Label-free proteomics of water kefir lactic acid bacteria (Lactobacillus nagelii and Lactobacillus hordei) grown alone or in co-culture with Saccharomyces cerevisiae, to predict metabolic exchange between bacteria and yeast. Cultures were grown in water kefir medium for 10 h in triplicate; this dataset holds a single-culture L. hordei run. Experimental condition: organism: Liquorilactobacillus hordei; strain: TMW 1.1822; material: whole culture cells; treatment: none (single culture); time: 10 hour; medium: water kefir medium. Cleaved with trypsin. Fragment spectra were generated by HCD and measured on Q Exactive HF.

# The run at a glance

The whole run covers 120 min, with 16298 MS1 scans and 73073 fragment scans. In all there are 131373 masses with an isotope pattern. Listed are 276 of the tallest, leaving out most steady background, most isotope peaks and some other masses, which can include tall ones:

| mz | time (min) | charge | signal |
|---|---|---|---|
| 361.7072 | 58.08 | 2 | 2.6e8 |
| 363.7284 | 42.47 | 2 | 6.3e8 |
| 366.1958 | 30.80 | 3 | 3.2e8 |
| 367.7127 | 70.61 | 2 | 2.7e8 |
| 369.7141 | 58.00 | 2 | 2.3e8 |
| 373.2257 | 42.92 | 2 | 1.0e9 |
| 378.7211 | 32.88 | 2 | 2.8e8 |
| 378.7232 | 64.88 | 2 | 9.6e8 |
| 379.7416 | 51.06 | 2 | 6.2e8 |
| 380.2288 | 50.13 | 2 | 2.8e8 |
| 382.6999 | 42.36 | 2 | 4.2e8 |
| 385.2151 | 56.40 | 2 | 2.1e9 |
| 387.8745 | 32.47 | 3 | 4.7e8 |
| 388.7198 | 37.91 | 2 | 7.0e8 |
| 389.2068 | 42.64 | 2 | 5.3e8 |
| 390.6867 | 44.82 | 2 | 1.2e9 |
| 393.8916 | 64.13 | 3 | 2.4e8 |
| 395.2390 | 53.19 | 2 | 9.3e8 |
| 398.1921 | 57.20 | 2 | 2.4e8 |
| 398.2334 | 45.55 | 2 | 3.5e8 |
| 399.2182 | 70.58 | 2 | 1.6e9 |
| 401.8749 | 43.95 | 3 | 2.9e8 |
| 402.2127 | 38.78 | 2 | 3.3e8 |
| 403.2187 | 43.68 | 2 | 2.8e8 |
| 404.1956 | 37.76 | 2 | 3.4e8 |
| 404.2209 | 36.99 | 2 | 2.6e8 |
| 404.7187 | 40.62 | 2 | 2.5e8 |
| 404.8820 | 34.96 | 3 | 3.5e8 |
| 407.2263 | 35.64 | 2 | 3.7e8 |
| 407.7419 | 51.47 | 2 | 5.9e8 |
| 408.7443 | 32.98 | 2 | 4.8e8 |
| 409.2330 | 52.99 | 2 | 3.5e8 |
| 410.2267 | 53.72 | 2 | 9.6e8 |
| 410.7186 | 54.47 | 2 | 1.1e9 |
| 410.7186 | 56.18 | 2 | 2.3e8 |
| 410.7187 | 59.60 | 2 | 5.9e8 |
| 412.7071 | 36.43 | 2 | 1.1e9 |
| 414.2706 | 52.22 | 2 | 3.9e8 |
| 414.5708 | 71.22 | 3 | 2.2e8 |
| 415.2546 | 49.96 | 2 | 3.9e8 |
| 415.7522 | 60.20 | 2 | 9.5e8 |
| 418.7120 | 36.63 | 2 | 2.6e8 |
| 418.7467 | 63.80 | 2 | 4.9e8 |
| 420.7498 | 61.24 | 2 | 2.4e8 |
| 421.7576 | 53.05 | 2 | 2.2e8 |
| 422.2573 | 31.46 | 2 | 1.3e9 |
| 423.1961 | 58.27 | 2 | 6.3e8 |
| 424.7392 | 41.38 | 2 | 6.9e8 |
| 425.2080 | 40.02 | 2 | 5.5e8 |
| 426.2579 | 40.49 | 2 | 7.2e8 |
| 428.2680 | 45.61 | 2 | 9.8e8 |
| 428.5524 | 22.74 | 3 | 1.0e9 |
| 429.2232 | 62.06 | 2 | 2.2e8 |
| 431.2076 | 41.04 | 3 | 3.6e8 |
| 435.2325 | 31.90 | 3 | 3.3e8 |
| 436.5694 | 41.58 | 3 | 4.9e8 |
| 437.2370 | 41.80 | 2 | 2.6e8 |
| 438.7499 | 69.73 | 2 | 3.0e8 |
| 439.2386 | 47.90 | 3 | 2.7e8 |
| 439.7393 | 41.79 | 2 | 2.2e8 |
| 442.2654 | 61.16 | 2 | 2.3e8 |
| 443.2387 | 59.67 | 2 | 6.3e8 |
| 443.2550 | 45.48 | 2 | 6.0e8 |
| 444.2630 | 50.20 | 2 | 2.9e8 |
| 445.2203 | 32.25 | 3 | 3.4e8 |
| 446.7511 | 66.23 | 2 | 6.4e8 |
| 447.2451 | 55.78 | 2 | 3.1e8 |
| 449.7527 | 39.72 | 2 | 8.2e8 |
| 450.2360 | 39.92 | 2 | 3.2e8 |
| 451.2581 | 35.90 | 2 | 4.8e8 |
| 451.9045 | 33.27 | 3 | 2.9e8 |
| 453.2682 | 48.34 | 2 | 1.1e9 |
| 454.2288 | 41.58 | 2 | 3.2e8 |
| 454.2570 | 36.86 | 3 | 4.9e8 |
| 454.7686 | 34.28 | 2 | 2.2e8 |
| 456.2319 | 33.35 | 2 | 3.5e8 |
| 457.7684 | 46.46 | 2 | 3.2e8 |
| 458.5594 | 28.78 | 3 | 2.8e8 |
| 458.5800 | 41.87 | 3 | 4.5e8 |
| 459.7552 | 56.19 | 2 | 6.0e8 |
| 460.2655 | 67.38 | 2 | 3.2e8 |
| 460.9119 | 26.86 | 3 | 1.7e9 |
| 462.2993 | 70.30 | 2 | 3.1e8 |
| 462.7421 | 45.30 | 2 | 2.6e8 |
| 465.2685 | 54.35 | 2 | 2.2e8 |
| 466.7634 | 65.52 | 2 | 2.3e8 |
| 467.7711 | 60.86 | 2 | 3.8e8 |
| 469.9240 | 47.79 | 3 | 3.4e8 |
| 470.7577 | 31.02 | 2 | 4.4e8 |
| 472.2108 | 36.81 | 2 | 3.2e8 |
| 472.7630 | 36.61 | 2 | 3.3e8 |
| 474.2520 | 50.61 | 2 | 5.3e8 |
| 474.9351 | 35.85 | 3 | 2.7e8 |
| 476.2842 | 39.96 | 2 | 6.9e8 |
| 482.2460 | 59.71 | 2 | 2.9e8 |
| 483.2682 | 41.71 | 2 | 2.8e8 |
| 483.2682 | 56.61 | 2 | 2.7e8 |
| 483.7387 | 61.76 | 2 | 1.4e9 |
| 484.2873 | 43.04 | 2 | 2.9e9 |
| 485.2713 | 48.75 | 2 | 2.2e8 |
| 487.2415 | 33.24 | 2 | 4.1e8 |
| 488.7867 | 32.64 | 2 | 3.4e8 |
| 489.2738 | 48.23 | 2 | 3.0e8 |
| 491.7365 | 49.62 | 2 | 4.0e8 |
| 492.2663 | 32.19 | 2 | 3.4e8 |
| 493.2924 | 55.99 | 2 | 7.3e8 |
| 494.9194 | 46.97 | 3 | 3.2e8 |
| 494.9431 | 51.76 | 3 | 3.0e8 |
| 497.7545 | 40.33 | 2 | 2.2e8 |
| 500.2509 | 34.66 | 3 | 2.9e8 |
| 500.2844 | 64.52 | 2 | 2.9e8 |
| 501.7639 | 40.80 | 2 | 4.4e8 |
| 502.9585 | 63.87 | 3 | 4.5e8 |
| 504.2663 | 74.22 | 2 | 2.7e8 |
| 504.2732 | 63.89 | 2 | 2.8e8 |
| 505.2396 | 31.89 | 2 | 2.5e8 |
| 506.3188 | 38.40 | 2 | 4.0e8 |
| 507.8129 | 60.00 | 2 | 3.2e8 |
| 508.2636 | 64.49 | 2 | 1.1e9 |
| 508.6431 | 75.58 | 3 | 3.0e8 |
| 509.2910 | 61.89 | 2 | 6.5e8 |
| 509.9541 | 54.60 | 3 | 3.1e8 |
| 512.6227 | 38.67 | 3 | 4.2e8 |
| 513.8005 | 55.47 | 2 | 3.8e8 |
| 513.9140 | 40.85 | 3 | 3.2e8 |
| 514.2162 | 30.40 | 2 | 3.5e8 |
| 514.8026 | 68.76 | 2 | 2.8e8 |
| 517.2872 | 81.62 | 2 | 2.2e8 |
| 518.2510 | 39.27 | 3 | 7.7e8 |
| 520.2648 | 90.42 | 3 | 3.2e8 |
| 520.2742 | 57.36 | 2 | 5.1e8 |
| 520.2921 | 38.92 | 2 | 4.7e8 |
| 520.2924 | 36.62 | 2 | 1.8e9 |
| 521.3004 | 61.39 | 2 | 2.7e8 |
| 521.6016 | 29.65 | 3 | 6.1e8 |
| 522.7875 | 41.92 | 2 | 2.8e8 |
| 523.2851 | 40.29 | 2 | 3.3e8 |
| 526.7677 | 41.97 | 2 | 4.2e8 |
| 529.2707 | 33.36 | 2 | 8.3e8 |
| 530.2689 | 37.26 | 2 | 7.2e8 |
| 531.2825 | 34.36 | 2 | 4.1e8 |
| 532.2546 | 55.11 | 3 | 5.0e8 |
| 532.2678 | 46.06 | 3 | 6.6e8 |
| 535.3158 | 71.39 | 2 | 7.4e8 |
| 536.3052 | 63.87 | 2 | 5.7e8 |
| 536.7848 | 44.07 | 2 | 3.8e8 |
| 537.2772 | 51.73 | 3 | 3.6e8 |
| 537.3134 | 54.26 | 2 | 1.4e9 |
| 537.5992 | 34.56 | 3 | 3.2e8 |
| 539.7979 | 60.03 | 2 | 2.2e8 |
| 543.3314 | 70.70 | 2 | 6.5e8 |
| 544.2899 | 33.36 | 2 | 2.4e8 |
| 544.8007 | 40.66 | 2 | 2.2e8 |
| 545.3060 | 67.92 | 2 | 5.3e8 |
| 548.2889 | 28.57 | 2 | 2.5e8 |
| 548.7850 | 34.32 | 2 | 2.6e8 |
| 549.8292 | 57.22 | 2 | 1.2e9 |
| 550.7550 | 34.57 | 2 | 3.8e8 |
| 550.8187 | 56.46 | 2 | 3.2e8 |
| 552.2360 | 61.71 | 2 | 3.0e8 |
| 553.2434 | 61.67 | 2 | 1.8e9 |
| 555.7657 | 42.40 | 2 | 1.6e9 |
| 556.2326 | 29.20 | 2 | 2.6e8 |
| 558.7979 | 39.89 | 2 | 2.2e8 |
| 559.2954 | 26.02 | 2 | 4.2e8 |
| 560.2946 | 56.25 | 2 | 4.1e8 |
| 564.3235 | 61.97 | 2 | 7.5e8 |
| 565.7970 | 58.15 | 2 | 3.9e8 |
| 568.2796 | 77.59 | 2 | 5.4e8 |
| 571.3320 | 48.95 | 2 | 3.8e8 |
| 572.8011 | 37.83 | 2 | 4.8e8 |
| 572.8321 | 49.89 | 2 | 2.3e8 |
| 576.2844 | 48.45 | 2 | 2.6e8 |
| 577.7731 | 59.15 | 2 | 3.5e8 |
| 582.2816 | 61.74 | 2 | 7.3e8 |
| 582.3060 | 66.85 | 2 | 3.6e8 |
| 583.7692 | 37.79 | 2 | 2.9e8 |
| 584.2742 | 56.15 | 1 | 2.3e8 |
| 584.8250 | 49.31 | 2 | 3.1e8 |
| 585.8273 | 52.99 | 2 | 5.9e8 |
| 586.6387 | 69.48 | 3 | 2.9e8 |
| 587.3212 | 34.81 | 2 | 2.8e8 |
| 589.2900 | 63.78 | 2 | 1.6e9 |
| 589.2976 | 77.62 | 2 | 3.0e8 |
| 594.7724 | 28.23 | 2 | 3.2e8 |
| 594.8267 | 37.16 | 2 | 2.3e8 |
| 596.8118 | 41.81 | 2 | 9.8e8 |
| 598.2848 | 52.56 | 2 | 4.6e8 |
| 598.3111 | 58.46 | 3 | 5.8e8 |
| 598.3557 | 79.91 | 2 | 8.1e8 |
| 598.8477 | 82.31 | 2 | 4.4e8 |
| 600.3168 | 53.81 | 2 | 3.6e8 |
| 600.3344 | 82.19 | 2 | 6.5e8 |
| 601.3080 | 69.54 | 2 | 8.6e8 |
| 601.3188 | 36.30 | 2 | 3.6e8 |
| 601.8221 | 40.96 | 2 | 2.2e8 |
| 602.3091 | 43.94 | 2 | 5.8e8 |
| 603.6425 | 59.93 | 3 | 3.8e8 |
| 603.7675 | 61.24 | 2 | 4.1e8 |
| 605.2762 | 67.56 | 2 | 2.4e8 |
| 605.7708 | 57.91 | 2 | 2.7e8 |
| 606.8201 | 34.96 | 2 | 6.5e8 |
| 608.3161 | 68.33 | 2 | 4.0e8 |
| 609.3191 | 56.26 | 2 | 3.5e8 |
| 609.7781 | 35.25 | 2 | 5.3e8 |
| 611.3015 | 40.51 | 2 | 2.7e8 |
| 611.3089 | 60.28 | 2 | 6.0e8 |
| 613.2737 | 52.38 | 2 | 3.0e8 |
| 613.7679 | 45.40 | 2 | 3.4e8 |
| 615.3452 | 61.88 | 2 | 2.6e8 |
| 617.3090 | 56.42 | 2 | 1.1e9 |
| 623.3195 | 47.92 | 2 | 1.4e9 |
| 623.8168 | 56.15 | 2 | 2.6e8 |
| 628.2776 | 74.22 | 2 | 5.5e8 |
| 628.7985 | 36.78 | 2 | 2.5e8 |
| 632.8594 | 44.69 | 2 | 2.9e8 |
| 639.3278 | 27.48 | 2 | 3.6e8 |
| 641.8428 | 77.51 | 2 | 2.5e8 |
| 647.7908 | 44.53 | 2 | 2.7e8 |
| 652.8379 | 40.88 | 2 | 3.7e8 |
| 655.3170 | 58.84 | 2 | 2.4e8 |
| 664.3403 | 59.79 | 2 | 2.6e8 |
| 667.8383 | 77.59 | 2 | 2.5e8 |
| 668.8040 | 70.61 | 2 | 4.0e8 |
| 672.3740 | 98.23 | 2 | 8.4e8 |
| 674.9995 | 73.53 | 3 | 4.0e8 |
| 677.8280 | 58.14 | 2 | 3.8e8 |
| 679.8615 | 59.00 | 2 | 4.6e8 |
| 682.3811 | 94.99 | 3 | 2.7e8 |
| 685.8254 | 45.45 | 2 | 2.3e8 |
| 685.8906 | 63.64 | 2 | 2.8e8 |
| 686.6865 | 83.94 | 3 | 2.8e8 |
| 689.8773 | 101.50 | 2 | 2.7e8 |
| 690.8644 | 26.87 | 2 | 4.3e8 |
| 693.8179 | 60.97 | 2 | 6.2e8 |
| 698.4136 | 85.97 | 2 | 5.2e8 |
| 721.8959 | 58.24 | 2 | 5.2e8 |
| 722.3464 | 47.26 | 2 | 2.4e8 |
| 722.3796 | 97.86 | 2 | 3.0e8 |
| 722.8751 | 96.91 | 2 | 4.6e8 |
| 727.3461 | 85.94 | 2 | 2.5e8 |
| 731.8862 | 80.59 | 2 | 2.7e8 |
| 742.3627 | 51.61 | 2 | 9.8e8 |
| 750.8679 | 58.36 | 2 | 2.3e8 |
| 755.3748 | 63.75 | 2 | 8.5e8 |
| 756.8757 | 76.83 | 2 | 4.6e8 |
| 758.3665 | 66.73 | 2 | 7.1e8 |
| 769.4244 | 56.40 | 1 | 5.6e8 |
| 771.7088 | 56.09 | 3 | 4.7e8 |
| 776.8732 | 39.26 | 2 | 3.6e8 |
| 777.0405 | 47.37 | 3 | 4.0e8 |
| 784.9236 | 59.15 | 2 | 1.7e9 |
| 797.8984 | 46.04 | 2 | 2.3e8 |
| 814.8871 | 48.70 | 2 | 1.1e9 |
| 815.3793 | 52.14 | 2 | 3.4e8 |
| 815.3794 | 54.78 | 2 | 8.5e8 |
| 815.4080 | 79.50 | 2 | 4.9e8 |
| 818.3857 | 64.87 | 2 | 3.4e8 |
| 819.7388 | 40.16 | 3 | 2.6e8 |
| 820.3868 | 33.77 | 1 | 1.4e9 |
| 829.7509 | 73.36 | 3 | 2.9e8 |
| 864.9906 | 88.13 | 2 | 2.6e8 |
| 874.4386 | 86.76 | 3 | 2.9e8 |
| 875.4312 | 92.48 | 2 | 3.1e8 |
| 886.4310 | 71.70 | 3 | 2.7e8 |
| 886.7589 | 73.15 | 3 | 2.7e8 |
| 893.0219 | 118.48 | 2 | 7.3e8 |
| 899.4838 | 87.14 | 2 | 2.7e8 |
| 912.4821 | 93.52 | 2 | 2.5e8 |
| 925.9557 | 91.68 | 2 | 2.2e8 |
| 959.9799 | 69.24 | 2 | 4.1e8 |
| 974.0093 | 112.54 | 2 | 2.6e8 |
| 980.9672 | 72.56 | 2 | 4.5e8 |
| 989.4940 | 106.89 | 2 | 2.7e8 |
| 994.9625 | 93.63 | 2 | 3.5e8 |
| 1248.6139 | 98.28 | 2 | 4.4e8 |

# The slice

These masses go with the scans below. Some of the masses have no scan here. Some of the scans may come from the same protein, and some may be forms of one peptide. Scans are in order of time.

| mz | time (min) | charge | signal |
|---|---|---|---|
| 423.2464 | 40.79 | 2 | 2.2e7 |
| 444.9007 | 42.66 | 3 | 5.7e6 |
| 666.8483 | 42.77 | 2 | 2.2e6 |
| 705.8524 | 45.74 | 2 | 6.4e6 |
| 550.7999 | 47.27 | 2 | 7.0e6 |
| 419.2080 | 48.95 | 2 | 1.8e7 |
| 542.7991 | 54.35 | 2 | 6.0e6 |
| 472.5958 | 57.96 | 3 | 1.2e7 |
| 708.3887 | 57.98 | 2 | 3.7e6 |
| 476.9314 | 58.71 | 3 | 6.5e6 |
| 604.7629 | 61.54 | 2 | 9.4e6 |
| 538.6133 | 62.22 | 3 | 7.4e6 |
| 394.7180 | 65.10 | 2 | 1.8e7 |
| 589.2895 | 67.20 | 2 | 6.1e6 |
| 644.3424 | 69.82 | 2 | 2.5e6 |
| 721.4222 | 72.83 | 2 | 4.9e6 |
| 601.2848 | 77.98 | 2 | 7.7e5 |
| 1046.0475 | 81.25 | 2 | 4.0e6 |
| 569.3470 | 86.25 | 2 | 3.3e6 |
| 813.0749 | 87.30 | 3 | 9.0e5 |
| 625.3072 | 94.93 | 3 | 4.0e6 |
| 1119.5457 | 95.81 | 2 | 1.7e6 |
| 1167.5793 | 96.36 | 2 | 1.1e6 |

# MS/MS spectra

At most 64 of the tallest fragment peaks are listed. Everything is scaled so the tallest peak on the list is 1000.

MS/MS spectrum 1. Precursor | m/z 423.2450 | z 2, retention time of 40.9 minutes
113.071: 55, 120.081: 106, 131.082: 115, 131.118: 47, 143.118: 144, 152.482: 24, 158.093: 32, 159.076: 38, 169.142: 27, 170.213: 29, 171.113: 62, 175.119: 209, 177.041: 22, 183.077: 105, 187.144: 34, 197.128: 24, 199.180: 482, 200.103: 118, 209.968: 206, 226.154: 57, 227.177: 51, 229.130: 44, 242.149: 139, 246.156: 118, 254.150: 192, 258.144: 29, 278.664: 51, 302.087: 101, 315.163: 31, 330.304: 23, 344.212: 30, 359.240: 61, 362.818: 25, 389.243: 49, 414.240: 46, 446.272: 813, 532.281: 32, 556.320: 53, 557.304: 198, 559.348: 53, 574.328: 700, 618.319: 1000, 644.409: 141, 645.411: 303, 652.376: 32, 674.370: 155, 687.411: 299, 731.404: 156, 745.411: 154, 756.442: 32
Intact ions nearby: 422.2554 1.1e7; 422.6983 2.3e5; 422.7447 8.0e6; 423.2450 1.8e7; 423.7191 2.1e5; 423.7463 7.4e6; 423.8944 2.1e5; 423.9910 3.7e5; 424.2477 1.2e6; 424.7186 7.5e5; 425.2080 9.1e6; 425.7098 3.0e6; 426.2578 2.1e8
What each peak is:
175.12,y1
246.16,y2
359.24,y3
446.27,y4
574.33,y5
687.41,y6
344.21,y6(2+)
159.08,b2
158.09,y1-NH3
229.13,y2-NH3
556.32,y5-H2O
557.30,y5-NH3
278.66,y5-H2O(2+)
254.15,b3-H2O
131.08,a2
414.24,p-H2O(2+)
242.15,internal LQ
Proposed peptides: {"GTLQSIAR": 0.99}
From: Phenylalanine--tRNA ligase alpha subunit (pheS, A0A3S6QTE7, Liquorilactobacillus hordei)

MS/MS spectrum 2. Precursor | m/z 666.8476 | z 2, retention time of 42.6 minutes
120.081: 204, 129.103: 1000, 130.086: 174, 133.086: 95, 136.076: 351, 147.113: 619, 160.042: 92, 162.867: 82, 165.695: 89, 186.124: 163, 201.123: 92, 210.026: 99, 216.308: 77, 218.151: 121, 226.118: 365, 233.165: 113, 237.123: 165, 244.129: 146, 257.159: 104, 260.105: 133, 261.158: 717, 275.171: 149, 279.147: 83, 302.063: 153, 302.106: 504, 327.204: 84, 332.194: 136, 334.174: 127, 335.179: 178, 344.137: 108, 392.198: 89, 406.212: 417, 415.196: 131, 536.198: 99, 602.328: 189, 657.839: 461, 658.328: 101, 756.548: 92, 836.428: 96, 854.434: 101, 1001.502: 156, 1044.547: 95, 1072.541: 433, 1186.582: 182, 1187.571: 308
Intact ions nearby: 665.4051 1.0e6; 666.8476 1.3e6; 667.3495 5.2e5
What each peak is:
147.11,y1
261.16,y2
332.19,y3
602.33,y11(2+)
415.20,b3
854.43,b8
1001.50,b9
1072.54,b10
1186.58,b11
129.10,y1-H2O
130.09,y1-NH3
244.13,y2-NH3
836.43,b8-H2O
1044.55,a10
657.84,p-H2O(2+)
658.33,p-NH3(2+)
120.08,imm F
Proposed peptides: {"EERPVVGSFANK": 0.99}
From: Phenylalanine--tRNA ligase alpha subunit (pheS, A0A3S6QTE7, Liquorilactobacillus hordei)

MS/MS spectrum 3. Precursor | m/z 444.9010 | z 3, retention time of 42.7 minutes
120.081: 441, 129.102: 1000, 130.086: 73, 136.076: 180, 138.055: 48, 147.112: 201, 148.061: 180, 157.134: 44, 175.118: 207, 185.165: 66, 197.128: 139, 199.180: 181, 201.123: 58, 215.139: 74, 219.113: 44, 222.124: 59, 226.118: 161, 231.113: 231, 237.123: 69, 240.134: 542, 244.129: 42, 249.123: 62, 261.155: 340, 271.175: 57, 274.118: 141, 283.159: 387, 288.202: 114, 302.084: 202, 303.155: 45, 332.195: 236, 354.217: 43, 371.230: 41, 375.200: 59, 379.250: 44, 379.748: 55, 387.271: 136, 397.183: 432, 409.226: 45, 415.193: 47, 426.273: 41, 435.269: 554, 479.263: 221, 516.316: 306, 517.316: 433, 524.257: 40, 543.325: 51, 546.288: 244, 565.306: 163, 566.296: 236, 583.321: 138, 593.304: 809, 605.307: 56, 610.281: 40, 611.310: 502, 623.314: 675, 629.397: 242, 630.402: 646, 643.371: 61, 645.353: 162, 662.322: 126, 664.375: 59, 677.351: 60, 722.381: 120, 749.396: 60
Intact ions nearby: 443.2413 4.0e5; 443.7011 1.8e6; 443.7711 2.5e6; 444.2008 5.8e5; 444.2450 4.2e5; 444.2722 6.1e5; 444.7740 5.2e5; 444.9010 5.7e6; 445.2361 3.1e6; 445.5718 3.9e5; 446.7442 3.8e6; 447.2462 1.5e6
Same neutral mass as scan 2, at another charge and at about the same time. Recurring here: that scan's b3, y1, y2 and y3.
What each peak is:
147.11,y1
261.16,y2
332.20,y3
479.26,y4
240.13,y4(2+)
566.30,y5
623.31,y6
722.38,y7
415.19,b3
611.31,b5
129.10,y1-H2O
130.09,y1-NH3
244.13,y2-NH3
605.31,y6-H2O
303.16,y6-H2O(2+)
397.18,b3-H2O
593.30,b5-H2O
749.40,b7-H2O
375.20,b7-H2O(2+)
583.32,a5
197.13,internal PV
219.11,internal FA
120.08,imm F
Proposed peptides: {"EERPVVGSFANK": 0.99}
From: Phenylalanine--tRNA ligase alpha subunit (pheS, A0A3S6QTE7, Liquorilactobacillus hordei)

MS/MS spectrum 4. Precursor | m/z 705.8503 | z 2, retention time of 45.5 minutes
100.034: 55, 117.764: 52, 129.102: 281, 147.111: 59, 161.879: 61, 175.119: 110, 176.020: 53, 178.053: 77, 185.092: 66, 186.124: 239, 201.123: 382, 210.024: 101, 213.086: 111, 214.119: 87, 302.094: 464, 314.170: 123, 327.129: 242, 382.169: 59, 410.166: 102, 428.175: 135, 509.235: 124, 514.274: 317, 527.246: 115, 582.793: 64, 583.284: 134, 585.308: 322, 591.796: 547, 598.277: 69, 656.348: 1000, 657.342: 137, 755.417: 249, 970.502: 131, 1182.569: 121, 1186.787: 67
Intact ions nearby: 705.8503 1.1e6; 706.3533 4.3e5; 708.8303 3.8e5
What each peak is:
175.12,y1
514.27,y5
585.31,y6
656.35,y7
755.42,y8
970.50,y10
591.80,y12(2+)
582.79,y12-H2O(2+)
583.28,y12-NH3(2+)
201.12,a2
185.09,internal PD-CO
213.09,internal PD
327.13,internal PDN
428.18,internal PDNT
527.25,internal PDNTV
Proposed peptides: {"DIPDNTVAAGNPAR": 0.99}
From: Acetyltransferase (BSQ49_05850, A0A3Q8CEU2, Liquorilactobacillus hordei)

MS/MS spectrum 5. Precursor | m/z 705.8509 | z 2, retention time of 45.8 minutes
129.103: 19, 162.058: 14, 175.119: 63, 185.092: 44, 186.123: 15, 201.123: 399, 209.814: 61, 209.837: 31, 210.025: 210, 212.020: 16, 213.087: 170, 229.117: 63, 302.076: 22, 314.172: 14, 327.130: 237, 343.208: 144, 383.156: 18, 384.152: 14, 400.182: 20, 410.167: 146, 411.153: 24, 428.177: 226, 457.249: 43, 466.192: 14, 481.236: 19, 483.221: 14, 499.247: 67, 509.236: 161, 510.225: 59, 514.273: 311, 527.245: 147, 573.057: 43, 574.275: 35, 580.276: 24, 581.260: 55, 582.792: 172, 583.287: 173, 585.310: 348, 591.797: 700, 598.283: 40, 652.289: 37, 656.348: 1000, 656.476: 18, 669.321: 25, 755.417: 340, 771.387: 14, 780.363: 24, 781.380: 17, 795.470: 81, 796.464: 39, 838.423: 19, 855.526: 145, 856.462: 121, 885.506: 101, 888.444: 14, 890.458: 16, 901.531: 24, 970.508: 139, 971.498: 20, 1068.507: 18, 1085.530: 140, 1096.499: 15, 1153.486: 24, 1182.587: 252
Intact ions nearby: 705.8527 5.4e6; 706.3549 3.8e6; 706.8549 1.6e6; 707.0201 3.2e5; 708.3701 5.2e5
The same precursor as scan 4 and at about the same time. Recurring here: that scan's y1, y5, y6, y7, y8, y10 and y12(2+).
What each peak is:
175.12,y1
343.21,y3
457.25,y4
514.27,y5
585.31,y6
656.35,y7
755.42,y8
856.46,y9
970.51,y10
1085.53,y11
1182.59,y12
591.80,y12(2+)
229.12,b2
1068.51,b11
582.79,y12-H2O(2+)
583.29,y12-NH3(2+)
201.12,a2
185.09,internal PD-CO
213.09,internal PD
327.13,internal PDN
428.18,internal PDNT
527.25,internal PDNTV
598.28,internal PDNTVA
Proposed peptides: {"DIPDNTVAAGNPAR": 0.99}
From: Acetyltransferase (BSQ49_05850, A0A3Q8CEU2, Liquorilactobacillus hordei)

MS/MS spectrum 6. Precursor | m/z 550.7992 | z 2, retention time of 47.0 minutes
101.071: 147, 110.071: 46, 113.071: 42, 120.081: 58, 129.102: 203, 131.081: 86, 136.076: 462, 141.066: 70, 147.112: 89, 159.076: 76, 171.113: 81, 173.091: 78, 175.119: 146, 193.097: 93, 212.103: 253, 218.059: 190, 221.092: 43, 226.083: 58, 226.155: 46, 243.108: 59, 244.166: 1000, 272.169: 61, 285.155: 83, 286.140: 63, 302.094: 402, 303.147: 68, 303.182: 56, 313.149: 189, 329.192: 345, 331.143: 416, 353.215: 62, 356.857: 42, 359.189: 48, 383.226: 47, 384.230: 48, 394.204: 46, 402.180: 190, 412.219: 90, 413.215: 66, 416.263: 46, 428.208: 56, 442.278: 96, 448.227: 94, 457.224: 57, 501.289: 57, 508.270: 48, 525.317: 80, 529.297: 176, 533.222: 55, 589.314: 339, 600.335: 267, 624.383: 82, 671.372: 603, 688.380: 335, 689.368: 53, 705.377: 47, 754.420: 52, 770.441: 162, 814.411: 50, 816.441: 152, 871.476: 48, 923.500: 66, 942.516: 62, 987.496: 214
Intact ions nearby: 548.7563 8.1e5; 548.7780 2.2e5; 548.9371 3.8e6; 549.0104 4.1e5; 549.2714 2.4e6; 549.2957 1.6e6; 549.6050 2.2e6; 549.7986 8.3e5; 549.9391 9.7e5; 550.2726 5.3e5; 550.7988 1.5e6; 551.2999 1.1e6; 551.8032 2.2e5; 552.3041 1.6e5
What each peak is:
175.12,y1
272.17,y2
329.19,y3
442.28,y4
589.31,y5
688.38,y6
816.44,y7
987.50,y9
171.11,b2
285.16,b3
413.22,b4
525.32,y5-CH4SO
624.38,y6-CH4SO
457.22,y8-NH3(2+)
923.50,y9-CH4SO
101.07,imm Q
Proposed peptides: {"IGNQVM(+15.99)LGPR": 0.99}
From: Acetyltransferase (BSQ49_05850, A0A3Q8CEU2, Liquorilactobacillus hordei)

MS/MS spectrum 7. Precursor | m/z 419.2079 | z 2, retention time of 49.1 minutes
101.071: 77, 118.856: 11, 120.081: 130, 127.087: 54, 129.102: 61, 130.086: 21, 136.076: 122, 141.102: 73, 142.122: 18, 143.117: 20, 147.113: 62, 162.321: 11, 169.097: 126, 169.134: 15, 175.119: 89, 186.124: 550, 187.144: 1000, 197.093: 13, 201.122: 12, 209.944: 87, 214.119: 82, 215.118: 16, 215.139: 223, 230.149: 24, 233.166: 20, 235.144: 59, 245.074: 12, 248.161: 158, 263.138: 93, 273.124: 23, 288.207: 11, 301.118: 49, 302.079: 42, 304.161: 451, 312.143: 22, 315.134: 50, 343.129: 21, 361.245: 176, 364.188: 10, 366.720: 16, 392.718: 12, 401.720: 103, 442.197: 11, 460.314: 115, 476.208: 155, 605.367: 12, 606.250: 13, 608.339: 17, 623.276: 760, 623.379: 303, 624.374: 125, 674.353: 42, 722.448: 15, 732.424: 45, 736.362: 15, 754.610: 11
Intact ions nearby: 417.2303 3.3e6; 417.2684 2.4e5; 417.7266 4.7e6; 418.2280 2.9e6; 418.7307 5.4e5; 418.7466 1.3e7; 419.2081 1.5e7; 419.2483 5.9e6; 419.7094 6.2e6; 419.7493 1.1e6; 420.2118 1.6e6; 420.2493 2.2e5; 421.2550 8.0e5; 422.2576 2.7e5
What each peak is:
175.12,y1
304.16,y2
476.21,y4
623.28,y5
312.14,y5(2+)
736.36,y6
215.14,b2
606.25,y5-NH3
187.14,a2
120.08,imm F
Proposed peptides: {"TLFGDER": 0.98}
From: Phenylalanine--tRNA ligase alpha subunit (pheS, A0A3S6QTE7, Liquorilactobacillus hordei)
Looks chimeric with: NVYVLTK/2 at m/z 418.75, with y1 147.11, b2 214.12, y2 248.16, y3 361.25, y4 460.31, y5 623.38, y6 722.45

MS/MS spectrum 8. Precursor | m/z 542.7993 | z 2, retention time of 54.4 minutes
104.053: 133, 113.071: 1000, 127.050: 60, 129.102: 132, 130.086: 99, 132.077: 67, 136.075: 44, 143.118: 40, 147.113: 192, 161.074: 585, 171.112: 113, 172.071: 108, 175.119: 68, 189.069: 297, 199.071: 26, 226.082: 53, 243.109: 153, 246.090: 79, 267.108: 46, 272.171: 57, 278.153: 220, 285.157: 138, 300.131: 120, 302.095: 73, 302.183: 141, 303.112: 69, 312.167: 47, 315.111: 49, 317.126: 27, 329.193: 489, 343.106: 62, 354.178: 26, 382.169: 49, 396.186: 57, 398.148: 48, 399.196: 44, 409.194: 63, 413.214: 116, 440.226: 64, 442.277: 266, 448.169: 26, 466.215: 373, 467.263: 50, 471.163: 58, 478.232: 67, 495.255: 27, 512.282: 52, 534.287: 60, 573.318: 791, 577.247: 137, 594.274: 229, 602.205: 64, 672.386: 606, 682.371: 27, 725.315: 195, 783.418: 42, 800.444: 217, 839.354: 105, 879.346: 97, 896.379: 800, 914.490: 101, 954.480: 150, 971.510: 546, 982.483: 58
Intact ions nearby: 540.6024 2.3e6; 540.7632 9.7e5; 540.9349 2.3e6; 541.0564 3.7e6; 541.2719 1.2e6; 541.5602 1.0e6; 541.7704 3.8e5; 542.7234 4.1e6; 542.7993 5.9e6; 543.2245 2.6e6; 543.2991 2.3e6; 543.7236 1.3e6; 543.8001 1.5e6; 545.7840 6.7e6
Relative to scan 6, the neutral mass is about 16.00 Da lighter. The peaks in common include that scan's b2, b3, b4, y1, y2, y3 and y4. Shifted by that mass: scan 6's y5 to 573.32, y6 to 672.39, y7 to 800.44, y9 to 971.51.
What each peak is:
175.12,y1
272.17,y2
329.19,y3
442.28,y4
573.32,y5
672.39,y6
800.44,y7
914.49,y8
971.51,y9
171.11,b2
285.16,b3
413.21,b4
512.28,b5
312.17,y3-NH3
783.42,y7-NH3
954.48,y9-NH3
396.19,b4-NH3
495.26,b5-NH3
143.12,a2
534.29,p-NH3(2+)
300.13,internal GNQ
399.20,internal GNQV
104.05,imm M
Proposed peptides: {"IGNQVMLGPR": 0.99}
From: Acetyltransferase (BSQ49_05850, A0A3Q8CEU2, Liquorilactobacillus hordei)
Looks chimeric with: GMGNMQGMMK/2 at m/z 542.72, with y1 147.11, b2 189.07, b3 246.09, y2 278.15, y3 409.19, y4 466.22, y5 594.27, y6 725.32, y7 839.35, y8 896.38

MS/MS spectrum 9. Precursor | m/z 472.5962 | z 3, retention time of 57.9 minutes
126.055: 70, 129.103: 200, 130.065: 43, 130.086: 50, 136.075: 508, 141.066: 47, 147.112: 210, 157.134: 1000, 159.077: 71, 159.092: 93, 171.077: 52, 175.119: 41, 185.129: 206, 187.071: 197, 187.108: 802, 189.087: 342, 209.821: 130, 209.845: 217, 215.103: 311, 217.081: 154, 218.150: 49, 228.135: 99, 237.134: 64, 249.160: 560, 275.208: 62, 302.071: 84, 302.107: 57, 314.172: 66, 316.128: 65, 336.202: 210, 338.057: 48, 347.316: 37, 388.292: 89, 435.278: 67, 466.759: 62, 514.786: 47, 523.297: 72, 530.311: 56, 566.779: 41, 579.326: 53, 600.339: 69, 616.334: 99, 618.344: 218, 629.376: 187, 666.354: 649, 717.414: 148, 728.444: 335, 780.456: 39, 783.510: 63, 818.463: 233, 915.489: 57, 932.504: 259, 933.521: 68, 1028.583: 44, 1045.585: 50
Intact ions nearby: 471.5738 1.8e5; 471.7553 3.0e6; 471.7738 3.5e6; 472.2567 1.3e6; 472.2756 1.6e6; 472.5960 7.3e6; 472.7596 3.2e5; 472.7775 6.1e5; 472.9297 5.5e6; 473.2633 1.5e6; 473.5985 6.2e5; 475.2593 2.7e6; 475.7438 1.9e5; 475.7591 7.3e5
What each peak is:
147.11,y1
275.21,y2
388.29,y3
618.34,y5
717.41,y6
818.46,y7
932.50,y8
466.76,y8(2+)
1045.59,y9
523.30,y9(2+)
616.33,y11(2+)
185.13,b2
129.10,y1-H2O
130.09,y1-NH3
600.34,y5-H2O
915.49,y8-NH3
514.79,y9-NH3(2+)
157.13,a2
Proposed peptides: {"ALGEINTVDDLKK": 0.99}
From: Phenylalanine--tRNA ligase alpha subunit (pheS, A0A3S6QTE7, Liquorilactobacillus hordei)
Looks chimeric with: DVVVHVFK/2 at m/z 471.77, with b2 215.10, b3 314.17, y4 530.31, y5 629.38, y6 728.44

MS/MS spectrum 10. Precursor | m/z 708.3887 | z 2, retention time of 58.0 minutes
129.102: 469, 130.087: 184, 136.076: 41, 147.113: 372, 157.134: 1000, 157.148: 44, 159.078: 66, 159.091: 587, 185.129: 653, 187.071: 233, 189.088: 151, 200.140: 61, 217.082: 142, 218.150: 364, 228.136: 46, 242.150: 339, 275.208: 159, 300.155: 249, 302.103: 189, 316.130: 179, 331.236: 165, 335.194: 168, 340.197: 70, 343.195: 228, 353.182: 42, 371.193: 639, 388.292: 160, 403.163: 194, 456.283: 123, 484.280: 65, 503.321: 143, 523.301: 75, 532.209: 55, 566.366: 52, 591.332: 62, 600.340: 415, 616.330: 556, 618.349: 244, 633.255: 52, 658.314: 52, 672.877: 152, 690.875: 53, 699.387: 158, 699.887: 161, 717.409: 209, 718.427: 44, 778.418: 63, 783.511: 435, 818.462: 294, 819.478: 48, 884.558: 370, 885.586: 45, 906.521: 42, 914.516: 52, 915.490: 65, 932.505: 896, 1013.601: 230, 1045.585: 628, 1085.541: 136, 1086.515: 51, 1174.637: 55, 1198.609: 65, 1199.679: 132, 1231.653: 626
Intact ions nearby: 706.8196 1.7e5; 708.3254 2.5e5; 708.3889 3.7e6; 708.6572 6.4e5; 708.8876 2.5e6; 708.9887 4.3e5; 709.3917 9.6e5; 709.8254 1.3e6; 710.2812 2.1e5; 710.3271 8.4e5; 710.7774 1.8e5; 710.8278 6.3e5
Same neutral mass as scan 9, in a different charge state and at about the same time. Shared peaks include scan 9's y3, y5, y6, y7, y8, y9, y9(2+) and y11(2+).
What each peak is:
147.11,y1
275.21,y2
388.29,y3
503.32,y4
618.35,y5
717.41,y6
818.46,y7
932.51,y8
1045.59,y9
523.30,y9(2+)
1174.64,y10
1231.65,y11
616.33,y11(2+)
672.88,y12(2+)
185.13,b2
242.15,b3
371.19,b4
484.28,b5
129.10,y1-H2O
130.09,y1-NH3
600.34,y5-H2O
353.18,b4-H2O
157.13,a2
343.20,a4
456.28,a5
699.39,p-H2O(2+)
159.08,internal GE-CO
187.07,internal GE
200.14,internal IN-CO
228.14,internal IN
300.16,internal LGE
699.89,p-H2O(2+) iso1
Proposed peptides: {"ALGEINTVDDLKK": 0.99}
From: Phenylalanine--tRNA ligase alpha subunit (pheS, A0A3S6QTE7, Liquorilactobacillus hordei)
Looks chimeric with: SEWETPNKIIAK/2 at m/z 708.38, with b2 217.08, y2 218.15, y3 331.24, b3 403.16, b5 633.26, y7 783.51, y8 884.56, y9 1013.60, b10 1198.61, y10 1199.68

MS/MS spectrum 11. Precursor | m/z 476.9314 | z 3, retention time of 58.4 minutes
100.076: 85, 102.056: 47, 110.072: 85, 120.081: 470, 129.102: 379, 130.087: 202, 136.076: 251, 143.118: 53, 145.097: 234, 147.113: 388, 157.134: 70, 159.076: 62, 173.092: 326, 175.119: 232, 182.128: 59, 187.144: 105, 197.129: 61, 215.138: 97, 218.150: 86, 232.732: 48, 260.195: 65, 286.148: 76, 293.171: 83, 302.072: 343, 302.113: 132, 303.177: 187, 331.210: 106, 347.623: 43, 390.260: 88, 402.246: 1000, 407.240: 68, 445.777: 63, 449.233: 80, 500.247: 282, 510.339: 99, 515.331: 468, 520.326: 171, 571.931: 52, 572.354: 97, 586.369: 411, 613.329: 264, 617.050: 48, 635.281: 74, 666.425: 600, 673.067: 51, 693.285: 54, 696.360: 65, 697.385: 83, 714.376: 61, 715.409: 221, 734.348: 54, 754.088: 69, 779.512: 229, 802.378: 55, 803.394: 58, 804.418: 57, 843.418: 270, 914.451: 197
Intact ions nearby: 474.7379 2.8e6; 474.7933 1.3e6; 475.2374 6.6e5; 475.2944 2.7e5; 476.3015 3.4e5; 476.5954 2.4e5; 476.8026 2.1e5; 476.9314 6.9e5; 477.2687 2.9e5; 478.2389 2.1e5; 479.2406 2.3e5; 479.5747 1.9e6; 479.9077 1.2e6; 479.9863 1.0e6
What each peak is:
175.12,y1
303.18,y2
402.25,y3
515.33,y4
586.37,y5
715.41,y6
500.25,b4
613.33,b5
714.38,b6
843.42,b7
914.45,b8
286.15,y2-NH3
120.08,b2-NH3(2+)
696.36,b6-H2O
187.14,internal LT-CO
197.13,internal LT-H2O
215.14,internal LT
102.06,imm E
Proposed peptides: {"VRDELTEAIVQR": 0.99}
From: Phenylalanine--tRNA ligase alpha subunit (pheS, A0A3S6QTE7, Liquorilactobacillus hordei)

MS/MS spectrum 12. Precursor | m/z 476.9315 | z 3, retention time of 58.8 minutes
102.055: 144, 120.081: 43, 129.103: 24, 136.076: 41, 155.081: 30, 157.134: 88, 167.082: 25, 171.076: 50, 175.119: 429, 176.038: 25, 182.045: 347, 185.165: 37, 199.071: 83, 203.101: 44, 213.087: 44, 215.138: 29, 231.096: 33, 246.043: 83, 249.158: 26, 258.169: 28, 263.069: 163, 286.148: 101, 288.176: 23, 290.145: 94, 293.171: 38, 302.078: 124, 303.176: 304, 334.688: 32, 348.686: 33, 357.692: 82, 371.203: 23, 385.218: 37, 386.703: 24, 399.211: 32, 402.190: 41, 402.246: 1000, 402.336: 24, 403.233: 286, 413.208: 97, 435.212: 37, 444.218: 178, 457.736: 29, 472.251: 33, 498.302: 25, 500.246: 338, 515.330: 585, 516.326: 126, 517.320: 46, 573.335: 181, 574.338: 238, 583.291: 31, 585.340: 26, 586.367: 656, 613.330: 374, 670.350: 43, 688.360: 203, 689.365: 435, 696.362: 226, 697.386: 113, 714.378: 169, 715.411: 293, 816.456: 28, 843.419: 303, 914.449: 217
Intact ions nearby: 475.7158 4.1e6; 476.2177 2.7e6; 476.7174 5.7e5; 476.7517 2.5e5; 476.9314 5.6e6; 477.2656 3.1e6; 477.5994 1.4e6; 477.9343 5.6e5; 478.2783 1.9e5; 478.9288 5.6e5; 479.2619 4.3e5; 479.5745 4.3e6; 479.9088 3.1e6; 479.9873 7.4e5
Same precursor as scan 11 and at about the same time. The peaks in common include scan 11's b7, b8, y1, y2, y3, y4, y5 and y6.
What each peak is:
175.12,y1
303.18,y2
402.25,y3
515.33,y4
258.17,y4(2+)
586.37,y5
715.41,y6
816.46,y7
371.20,b3
500.25,b4
613.33,b5
714.38,b6
357.69,b6(2+)
843.42,b7
914.45,b8
457.74,b8(2+)
286.15,y2-NH3
385.22,y3-NH3
498.30,y4-NH3
120.08,b2-NH3(2+)
696.36,b6-H2O
348.69,b6-H2O(2+)
413.21,b7-H2O(2+)
472.25,a4
585.34,a5
203.10,internal TE-CO
213.09,internal TE-H2O
215.14,internal LT
231.10,internal TE
102.06,imm E
Proposed peptides: {"VRDELTEAIVQR": 0.99}
From: Phenylalanine--tRNA ligase alpha subunit (pheS, A0A3S6QTE7, Liquorilactobacillus hordei)

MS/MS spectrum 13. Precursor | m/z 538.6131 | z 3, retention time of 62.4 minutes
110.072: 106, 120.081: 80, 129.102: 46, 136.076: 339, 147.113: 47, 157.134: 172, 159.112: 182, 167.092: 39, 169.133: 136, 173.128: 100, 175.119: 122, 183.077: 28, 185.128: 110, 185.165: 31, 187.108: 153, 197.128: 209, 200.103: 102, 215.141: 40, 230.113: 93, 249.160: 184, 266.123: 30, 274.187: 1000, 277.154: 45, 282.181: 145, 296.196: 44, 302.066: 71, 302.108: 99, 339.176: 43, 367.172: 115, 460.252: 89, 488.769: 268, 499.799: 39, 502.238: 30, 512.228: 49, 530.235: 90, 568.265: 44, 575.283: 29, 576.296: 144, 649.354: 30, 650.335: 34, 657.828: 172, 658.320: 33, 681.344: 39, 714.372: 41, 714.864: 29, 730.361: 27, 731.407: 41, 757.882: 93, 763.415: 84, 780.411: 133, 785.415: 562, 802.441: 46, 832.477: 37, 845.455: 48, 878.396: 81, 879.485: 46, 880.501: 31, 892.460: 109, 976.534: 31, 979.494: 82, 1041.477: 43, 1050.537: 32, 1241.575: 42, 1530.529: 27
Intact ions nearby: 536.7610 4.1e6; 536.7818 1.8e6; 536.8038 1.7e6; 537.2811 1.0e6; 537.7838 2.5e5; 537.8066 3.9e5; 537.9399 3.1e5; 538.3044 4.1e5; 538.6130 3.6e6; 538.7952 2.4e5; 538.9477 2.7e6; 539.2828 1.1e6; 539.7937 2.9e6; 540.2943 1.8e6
What each peak is:
175.12,y1
274.19,y2
460.25,y4
575.28,y5
785.42,y7
979.49,y9
1050.54,y10
576.30,y11(2+)
657.83,y12(2+)
714.37,y13(2+)
757.88,y14(2+)
187.11,b2
282.18,b3-H2O
159.11,a2
230.11,internal TAG
249.16,internal LY-CO
266.12,internal AGH
277.15,internal LY
367.17,internal TAGH
110.07,imm H
136.08,imm Y
Proposed peptides: {"VSLYTAGHPIDADVR": 0.99}
From: Acetyltransferase (BSQ49_05850, A0A3Q8CEU2, Liquorilactobacillus hordei)

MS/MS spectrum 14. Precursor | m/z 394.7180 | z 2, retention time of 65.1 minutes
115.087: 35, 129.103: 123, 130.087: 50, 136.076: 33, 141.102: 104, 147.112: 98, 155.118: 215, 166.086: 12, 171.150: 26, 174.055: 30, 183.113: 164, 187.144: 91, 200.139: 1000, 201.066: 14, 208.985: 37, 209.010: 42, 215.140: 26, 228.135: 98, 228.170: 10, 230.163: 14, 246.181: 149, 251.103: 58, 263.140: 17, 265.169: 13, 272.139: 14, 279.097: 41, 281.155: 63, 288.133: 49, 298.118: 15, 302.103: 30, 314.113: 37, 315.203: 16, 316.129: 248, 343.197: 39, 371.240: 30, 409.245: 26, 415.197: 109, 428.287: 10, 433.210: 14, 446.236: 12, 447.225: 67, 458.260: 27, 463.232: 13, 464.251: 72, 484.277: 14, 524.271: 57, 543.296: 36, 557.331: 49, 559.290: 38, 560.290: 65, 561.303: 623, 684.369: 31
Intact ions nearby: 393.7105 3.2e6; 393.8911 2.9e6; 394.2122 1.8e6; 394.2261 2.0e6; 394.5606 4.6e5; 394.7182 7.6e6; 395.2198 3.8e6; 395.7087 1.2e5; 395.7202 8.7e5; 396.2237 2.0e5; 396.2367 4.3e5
What each peak is: none made
Proposed peptides: no confident match

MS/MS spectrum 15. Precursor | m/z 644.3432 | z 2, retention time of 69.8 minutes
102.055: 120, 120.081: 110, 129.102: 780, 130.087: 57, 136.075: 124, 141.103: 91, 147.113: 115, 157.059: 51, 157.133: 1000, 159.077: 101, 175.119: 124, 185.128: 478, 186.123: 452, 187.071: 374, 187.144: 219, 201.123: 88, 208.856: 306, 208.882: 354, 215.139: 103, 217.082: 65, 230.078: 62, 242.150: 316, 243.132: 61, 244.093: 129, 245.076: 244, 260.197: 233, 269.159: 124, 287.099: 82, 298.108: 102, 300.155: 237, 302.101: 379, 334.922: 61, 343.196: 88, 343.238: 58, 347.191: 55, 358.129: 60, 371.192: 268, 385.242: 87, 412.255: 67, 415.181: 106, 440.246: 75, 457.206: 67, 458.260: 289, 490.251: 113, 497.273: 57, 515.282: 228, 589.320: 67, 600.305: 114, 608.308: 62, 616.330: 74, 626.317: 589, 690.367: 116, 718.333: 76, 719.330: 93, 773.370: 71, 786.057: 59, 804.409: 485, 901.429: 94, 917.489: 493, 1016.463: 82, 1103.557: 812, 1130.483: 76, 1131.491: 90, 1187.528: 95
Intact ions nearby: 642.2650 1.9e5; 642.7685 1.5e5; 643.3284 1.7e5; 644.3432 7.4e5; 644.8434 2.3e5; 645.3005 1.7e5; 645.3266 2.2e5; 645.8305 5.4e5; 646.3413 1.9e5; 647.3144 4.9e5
Compared with scan 10, the neutral mass is about 128.09 Da lighter. The peaks in common include that scan's b2, b3, b4 and y1. Shifted by that mass: that scan's y3 to 260.20 (y2 here), y5 to 490.25 (y4 here), y6 to 589.32 (y5 here), y7 to 690.37 (y6 here), y8 to 804.41 (y7 here).
What each peak is:
147.11,y1
260.20,y2
490.25,y4
589.32,y5
690.37,y6
804.41,y7
917.49,y8
1103.56,y10
185.13,b2
242.15,b3
371.19,b4
129.10,y1-H2O
130.09,y1-NH3
600.31,y11-NH3(2+)
157.13,a2
343.20,a4
300.16,internal LGE
102.06,imm E
Proposed peptides: {"ALGEINTVDDLK": 0.99}
From: Phenylalanine--tRNA ligase alpha subunit (pheS, A0A3S6QTE7, Liquorilactobacillus hordei)

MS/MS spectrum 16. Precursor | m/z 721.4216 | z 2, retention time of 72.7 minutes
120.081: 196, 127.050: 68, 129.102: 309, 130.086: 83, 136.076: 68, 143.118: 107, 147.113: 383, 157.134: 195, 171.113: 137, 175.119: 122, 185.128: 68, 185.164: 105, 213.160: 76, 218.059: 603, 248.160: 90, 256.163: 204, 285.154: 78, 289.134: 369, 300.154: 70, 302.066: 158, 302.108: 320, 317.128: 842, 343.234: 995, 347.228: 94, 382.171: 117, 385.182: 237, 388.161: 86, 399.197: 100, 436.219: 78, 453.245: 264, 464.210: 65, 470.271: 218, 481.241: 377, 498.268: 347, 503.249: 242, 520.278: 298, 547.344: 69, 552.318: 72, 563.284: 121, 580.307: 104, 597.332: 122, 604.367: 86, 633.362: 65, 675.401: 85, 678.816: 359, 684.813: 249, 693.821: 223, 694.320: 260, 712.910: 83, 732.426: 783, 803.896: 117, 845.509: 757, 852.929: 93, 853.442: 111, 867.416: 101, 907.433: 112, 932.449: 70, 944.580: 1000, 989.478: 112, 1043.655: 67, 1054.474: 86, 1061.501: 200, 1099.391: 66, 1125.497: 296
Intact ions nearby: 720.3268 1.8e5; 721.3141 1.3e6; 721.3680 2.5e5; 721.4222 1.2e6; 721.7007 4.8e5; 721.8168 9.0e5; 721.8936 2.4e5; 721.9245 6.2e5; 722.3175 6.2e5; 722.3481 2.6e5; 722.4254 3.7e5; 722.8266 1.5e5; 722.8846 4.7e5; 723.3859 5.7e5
What each peak is:
147.11,y1
248.16,y2
347.23,y3
547.34,y5
604.37,y6
675.40,y7
732.43,y8
845.51,y9
944.58,y10
1043.66,y11
171.11,b2
285.15,b3
399.20,b4
498.27,b5
597.33,b6
129.10,y1-H2O
130.09,y1-NH3
382.17,b4-NH3
481.24,b5-NH3
580.31,b6-NH3
143.12,a2
470.27,a5
712.91,p-NH3(2+)
385.18,internal GNNV
Proposed peptides: {"IGNNVVIGAGSIVTK": 0.99}
From: Acetyltransferase (BSQ49_05850, A0A3Q8CEU2, Liquorilactobacillus hordei)

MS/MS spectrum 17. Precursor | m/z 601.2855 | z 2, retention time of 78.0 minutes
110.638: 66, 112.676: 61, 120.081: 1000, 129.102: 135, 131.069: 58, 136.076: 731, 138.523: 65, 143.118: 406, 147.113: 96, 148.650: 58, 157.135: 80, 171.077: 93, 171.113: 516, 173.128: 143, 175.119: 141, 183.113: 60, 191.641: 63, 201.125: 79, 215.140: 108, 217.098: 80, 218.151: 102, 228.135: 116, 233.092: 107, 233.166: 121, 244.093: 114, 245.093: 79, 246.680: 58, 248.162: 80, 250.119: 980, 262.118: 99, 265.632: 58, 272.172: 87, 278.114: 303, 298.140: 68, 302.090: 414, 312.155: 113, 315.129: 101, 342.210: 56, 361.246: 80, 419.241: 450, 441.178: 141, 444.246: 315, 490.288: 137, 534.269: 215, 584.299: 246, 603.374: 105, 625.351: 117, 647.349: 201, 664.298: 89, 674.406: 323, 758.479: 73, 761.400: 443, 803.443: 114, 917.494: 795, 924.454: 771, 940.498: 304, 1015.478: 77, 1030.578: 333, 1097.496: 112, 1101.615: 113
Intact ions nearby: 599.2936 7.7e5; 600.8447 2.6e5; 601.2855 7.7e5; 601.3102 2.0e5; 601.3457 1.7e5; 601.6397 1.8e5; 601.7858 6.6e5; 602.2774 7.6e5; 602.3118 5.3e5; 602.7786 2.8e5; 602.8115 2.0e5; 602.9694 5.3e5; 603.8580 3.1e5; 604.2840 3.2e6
What each peak is: none made
Proposed peptides: not identified
A peptide near this m/z would explain some peaks: VAINEALELTK/2 at m/z 600.84, with y1 147.11, b2 171.11, y2 248.16, y3 361.25, y4 490.29, y5 603.37, y6 674.41, y8 917.49, y9 1030.58, y10 1101.62

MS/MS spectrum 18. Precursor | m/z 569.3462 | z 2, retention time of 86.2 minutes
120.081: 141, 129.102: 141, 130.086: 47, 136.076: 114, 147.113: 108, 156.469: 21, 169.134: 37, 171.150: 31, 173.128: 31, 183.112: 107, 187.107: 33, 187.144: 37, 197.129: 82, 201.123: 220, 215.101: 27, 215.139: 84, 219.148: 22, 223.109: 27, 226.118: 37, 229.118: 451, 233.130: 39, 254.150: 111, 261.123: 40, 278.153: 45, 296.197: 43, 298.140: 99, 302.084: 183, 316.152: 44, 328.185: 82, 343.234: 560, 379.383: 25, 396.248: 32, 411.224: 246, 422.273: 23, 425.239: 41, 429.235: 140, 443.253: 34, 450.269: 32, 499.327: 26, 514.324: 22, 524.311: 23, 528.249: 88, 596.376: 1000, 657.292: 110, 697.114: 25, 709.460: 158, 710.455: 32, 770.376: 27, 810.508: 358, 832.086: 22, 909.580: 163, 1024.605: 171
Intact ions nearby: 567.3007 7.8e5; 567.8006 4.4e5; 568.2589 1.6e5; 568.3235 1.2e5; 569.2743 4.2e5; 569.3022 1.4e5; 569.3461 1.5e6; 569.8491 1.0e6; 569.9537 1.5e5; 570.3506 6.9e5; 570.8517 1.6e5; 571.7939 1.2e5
What each peak is:
147.11,y1
343.23,y3
499.33,y5
596.38,y6
709.46,y7
810.51,y8
909.58,y9
1024.61,y10
229.12,b2
328.19,b3
429.24,b4
129.10,y1-H2O
130.09,y1-NH3
411.22,b4-H2O
524.31,b5-H2O
201.12,a2
169.13,internal VP-CO
187.11,internal DV-CO
187.14,internal TL-CO
197.13,internal VP
215.10,internal DV
215.14,internal TL
254.15,internal PGV
296.20,internal VPV
298.14,internal DVT-H2O
316.15,internal DVT
450.27,internal PGVPV
Proposed peptides: {"IDVTLPGVPVK": 0.99}
From: Phenylalanine--tRNA ligase alpha subunit (pheS, A0A3S6QTE7, Liquorilactobacillus hordei)

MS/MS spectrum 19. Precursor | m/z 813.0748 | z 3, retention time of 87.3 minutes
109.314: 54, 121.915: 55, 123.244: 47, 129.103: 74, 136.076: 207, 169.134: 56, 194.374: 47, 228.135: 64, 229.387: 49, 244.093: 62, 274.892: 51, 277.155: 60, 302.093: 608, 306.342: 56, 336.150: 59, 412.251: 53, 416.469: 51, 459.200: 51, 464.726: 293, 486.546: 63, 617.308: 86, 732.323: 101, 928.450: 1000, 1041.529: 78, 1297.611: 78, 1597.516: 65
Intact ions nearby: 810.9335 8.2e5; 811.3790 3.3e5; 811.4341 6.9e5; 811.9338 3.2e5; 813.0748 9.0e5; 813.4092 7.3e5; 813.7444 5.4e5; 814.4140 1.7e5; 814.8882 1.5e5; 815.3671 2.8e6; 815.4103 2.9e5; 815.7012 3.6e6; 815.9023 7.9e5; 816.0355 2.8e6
What each peak is:
617.31,y5
732.32,y6
928.45,y8
464.73,y8(2+)
1041.53,y9
1297.61,b10
244.09,internal NE
277.16,internal YL
136.08,imm Y
Proposed peptides: {"AKQWTYLYNEVIPVDQGQER": 0.90}
From: Acetyltransferase (BSQ49_05850, A0A3Q8CEU2, Liquorilactobacillus hordei)

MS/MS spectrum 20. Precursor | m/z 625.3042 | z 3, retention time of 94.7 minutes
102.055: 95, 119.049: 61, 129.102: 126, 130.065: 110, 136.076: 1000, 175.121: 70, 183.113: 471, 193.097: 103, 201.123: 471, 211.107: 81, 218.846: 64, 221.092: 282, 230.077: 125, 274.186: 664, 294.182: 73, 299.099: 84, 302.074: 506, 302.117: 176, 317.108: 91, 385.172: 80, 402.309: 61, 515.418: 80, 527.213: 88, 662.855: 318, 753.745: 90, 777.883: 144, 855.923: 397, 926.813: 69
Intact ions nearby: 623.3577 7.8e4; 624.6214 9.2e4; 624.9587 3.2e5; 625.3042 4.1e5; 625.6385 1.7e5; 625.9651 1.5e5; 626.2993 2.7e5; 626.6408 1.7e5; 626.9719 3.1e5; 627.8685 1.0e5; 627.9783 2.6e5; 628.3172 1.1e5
What each peak is:
175.12,y1
274.19,y2
662.86,y10(2+)
777.88,y12(2+)
855.92,y14(2+)
221.09,b2
193.10,a2
230.08,internal ND
102.06,imm E
136.08,imm Y
Proposed peptides: {"YGVDDIREFYLNDVR": 0.90}
From: Phenylalanine--tRNA ligase alpha subunit (pheS, A0A3S6QTE7, Liquorilactobacillus hordei)

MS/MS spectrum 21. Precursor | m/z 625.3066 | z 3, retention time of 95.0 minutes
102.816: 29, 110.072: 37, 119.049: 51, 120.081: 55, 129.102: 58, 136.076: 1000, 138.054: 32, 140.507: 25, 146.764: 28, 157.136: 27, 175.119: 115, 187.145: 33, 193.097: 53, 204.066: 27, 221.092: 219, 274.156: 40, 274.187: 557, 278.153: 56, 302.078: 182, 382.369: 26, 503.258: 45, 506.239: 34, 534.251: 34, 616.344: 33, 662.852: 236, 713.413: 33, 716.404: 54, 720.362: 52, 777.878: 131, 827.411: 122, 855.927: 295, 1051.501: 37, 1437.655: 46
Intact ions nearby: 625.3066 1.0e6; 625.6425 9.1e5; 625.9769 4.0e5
The same precursor as scan 20 and at about the same time. Recurring here: scan 20's b2, y1, y2, y10(2+), y12(2+) and y14(2+).
What each peak is:
175.12,y1
274.19,y2
503.26,y4
616.34,y5
662.85,y10(2+)
720.36,y11(2+)
777.88,y12(2+)
827.41,y13(2+)
855.93,y14(2+)
221.09,b2
193.10,a2
120.08,imm F
136.08,imm Y
Proposed peptides: {"YGVDDIREFYLNDVR": 0.99}
From: Phenylalanine--tRNA ligase alpha subunit (pheS, A0A3S6QTE7, Liquorilactobacillus hordei)

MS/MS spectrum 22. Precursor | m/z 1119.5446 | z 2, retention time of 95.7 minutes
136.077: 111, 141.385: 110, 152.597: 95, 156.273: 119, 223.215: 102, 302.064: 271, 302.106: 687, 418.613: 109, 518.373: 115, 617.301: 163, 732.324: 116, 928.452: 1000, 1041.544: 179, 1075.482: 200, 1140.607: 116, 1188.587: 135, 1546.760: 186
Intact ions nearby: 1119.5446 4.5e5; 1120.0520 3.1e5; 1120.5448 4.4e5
Relative to scan 19, the neutral mass is about 199.13 Da lighter. Recurring here: scan 19's y5, y6, y8 and y9.
What each peak is:
617.30,y5
732.32,y6
928.45,y8
1041.54,y9
1140.61,y10
1546.76,y13
136.08,imm Y
Proposed peptides: {"QWTYLYNEVIPVDQGQER": 0.90}
From: Acetyltransferase (BSQ49_05850, A0A3Q8CEU2, Liquorilactobacillus hordei)

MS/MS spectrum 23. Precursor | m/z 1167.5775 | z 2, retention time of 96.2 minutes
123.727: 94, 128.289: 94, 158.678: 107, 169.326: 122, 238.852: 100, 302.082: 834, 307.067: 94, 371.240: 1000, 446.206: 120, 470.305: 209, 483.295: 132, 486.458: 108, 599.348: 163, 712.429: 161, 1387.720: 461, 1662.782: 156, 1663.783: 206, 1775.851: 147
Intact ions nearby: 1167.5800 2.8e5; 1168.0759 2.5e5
What each peak is:
371.24,y3
470.31,y4
599.35,y5
712.43,y6
1387.72,y12
1662.78,y14
1775.85,y15
446.21,internal LNSM
1663.78,y14 iso1
Proposed peptides: {"LLNSMIDC(+57.02)PTQDAYIEVPVR": 0.90}
From: Acetyltransferase (BSQ49_05850, A0A3Q8CEU2, Liquorilactobacillus hordei)

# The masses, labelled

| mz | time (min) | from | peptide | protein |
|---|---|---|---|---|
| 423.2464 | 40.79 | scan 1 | GTLQSIAR | pheS |
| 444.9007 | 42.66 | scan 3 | EERPVVGSFANK | pheS |
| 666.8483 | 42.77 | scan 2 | EERPVVGSFANK | pheS |
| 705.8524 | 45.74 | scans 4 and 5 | DIPDNTVAAGNPAR | Acetyltransferase (A0A3Q8CEU2) |
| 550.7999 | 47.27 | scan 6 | IGNQVM(+15.99)LGPR | Acetyltransferase (A0A3Q8CEU2) |
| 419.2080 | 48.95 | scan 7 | TLFGDER | pheS |
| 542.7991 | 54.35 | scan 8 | IGNQVMLGPR | Acetyltransferase (A0A3Q8CEU2) |
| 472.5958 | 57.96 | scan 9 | ALGEINTVDDLKK | pheS |
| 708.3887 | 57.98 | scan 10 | ALGEINTVDDLKK | pheS |
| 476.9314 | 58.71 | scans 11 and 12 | VRDELTEAIVQR | pheS |
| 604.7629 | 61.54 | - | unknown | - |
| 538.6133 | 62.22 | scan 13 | VSLYTAGHPIDADVR | Acetyltransferase (A0A3Q8CEU2) |
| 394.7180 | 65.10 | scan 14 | unknown | - |
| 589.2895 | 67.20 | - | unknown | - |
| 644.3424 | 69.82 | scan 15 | ALGEINTVDDLK | pheS |
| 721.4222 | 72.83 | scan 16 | IGNNVVIGAGSIVTK | Acetyltransferase (A0A3Q8CEU2) |
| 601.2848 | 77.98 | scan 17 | unknown | - |
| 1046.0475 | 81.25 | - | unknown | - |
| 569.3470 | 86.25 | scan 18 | IDVTLPGVPVK | pheS |
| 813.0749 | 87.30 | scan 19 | AKQWTYLYNEVIPVDQGQER | Acetyltransferase (A0A3Q8CEU2) |
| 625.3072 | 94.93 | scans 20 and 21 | YGVDDIREFYLNDVR | pheS |
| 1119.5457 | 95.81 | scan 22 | QWTYLYNEVIPVDQGQER | Acetyltransferase (A0A3Q8CEU2) |
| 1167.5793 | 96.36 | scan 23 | LLNSMIDC(+57.02)PTQDAYIEVPVR | Acetyltransferase (A0A3Q8CEU2) |

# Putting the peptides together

- Scans 1, 2, 3, 7, 9, 10, 11, 12, 15, 18, 20 and 21: 8 peptides of Phenylalanine--tRNA ligase alpha subunit (pheS, A0A3S6QTE7, Liquorilactobacillus hordei). These scans cover residues 14-26, 54-77, 95-105, 232-246 and 325-339 of its 350 residues.
- Scans 4, 5, 6, 8, 13, 16, 19, 22 and 23: 7 peptides of Acetyltransferase (BSQ49_05850, A0A3Q8CEU2, Liquorilactobacillus hordei). These scans cover residues 21-40, 43-62, 91-115 and 145-173 of its 200 residues.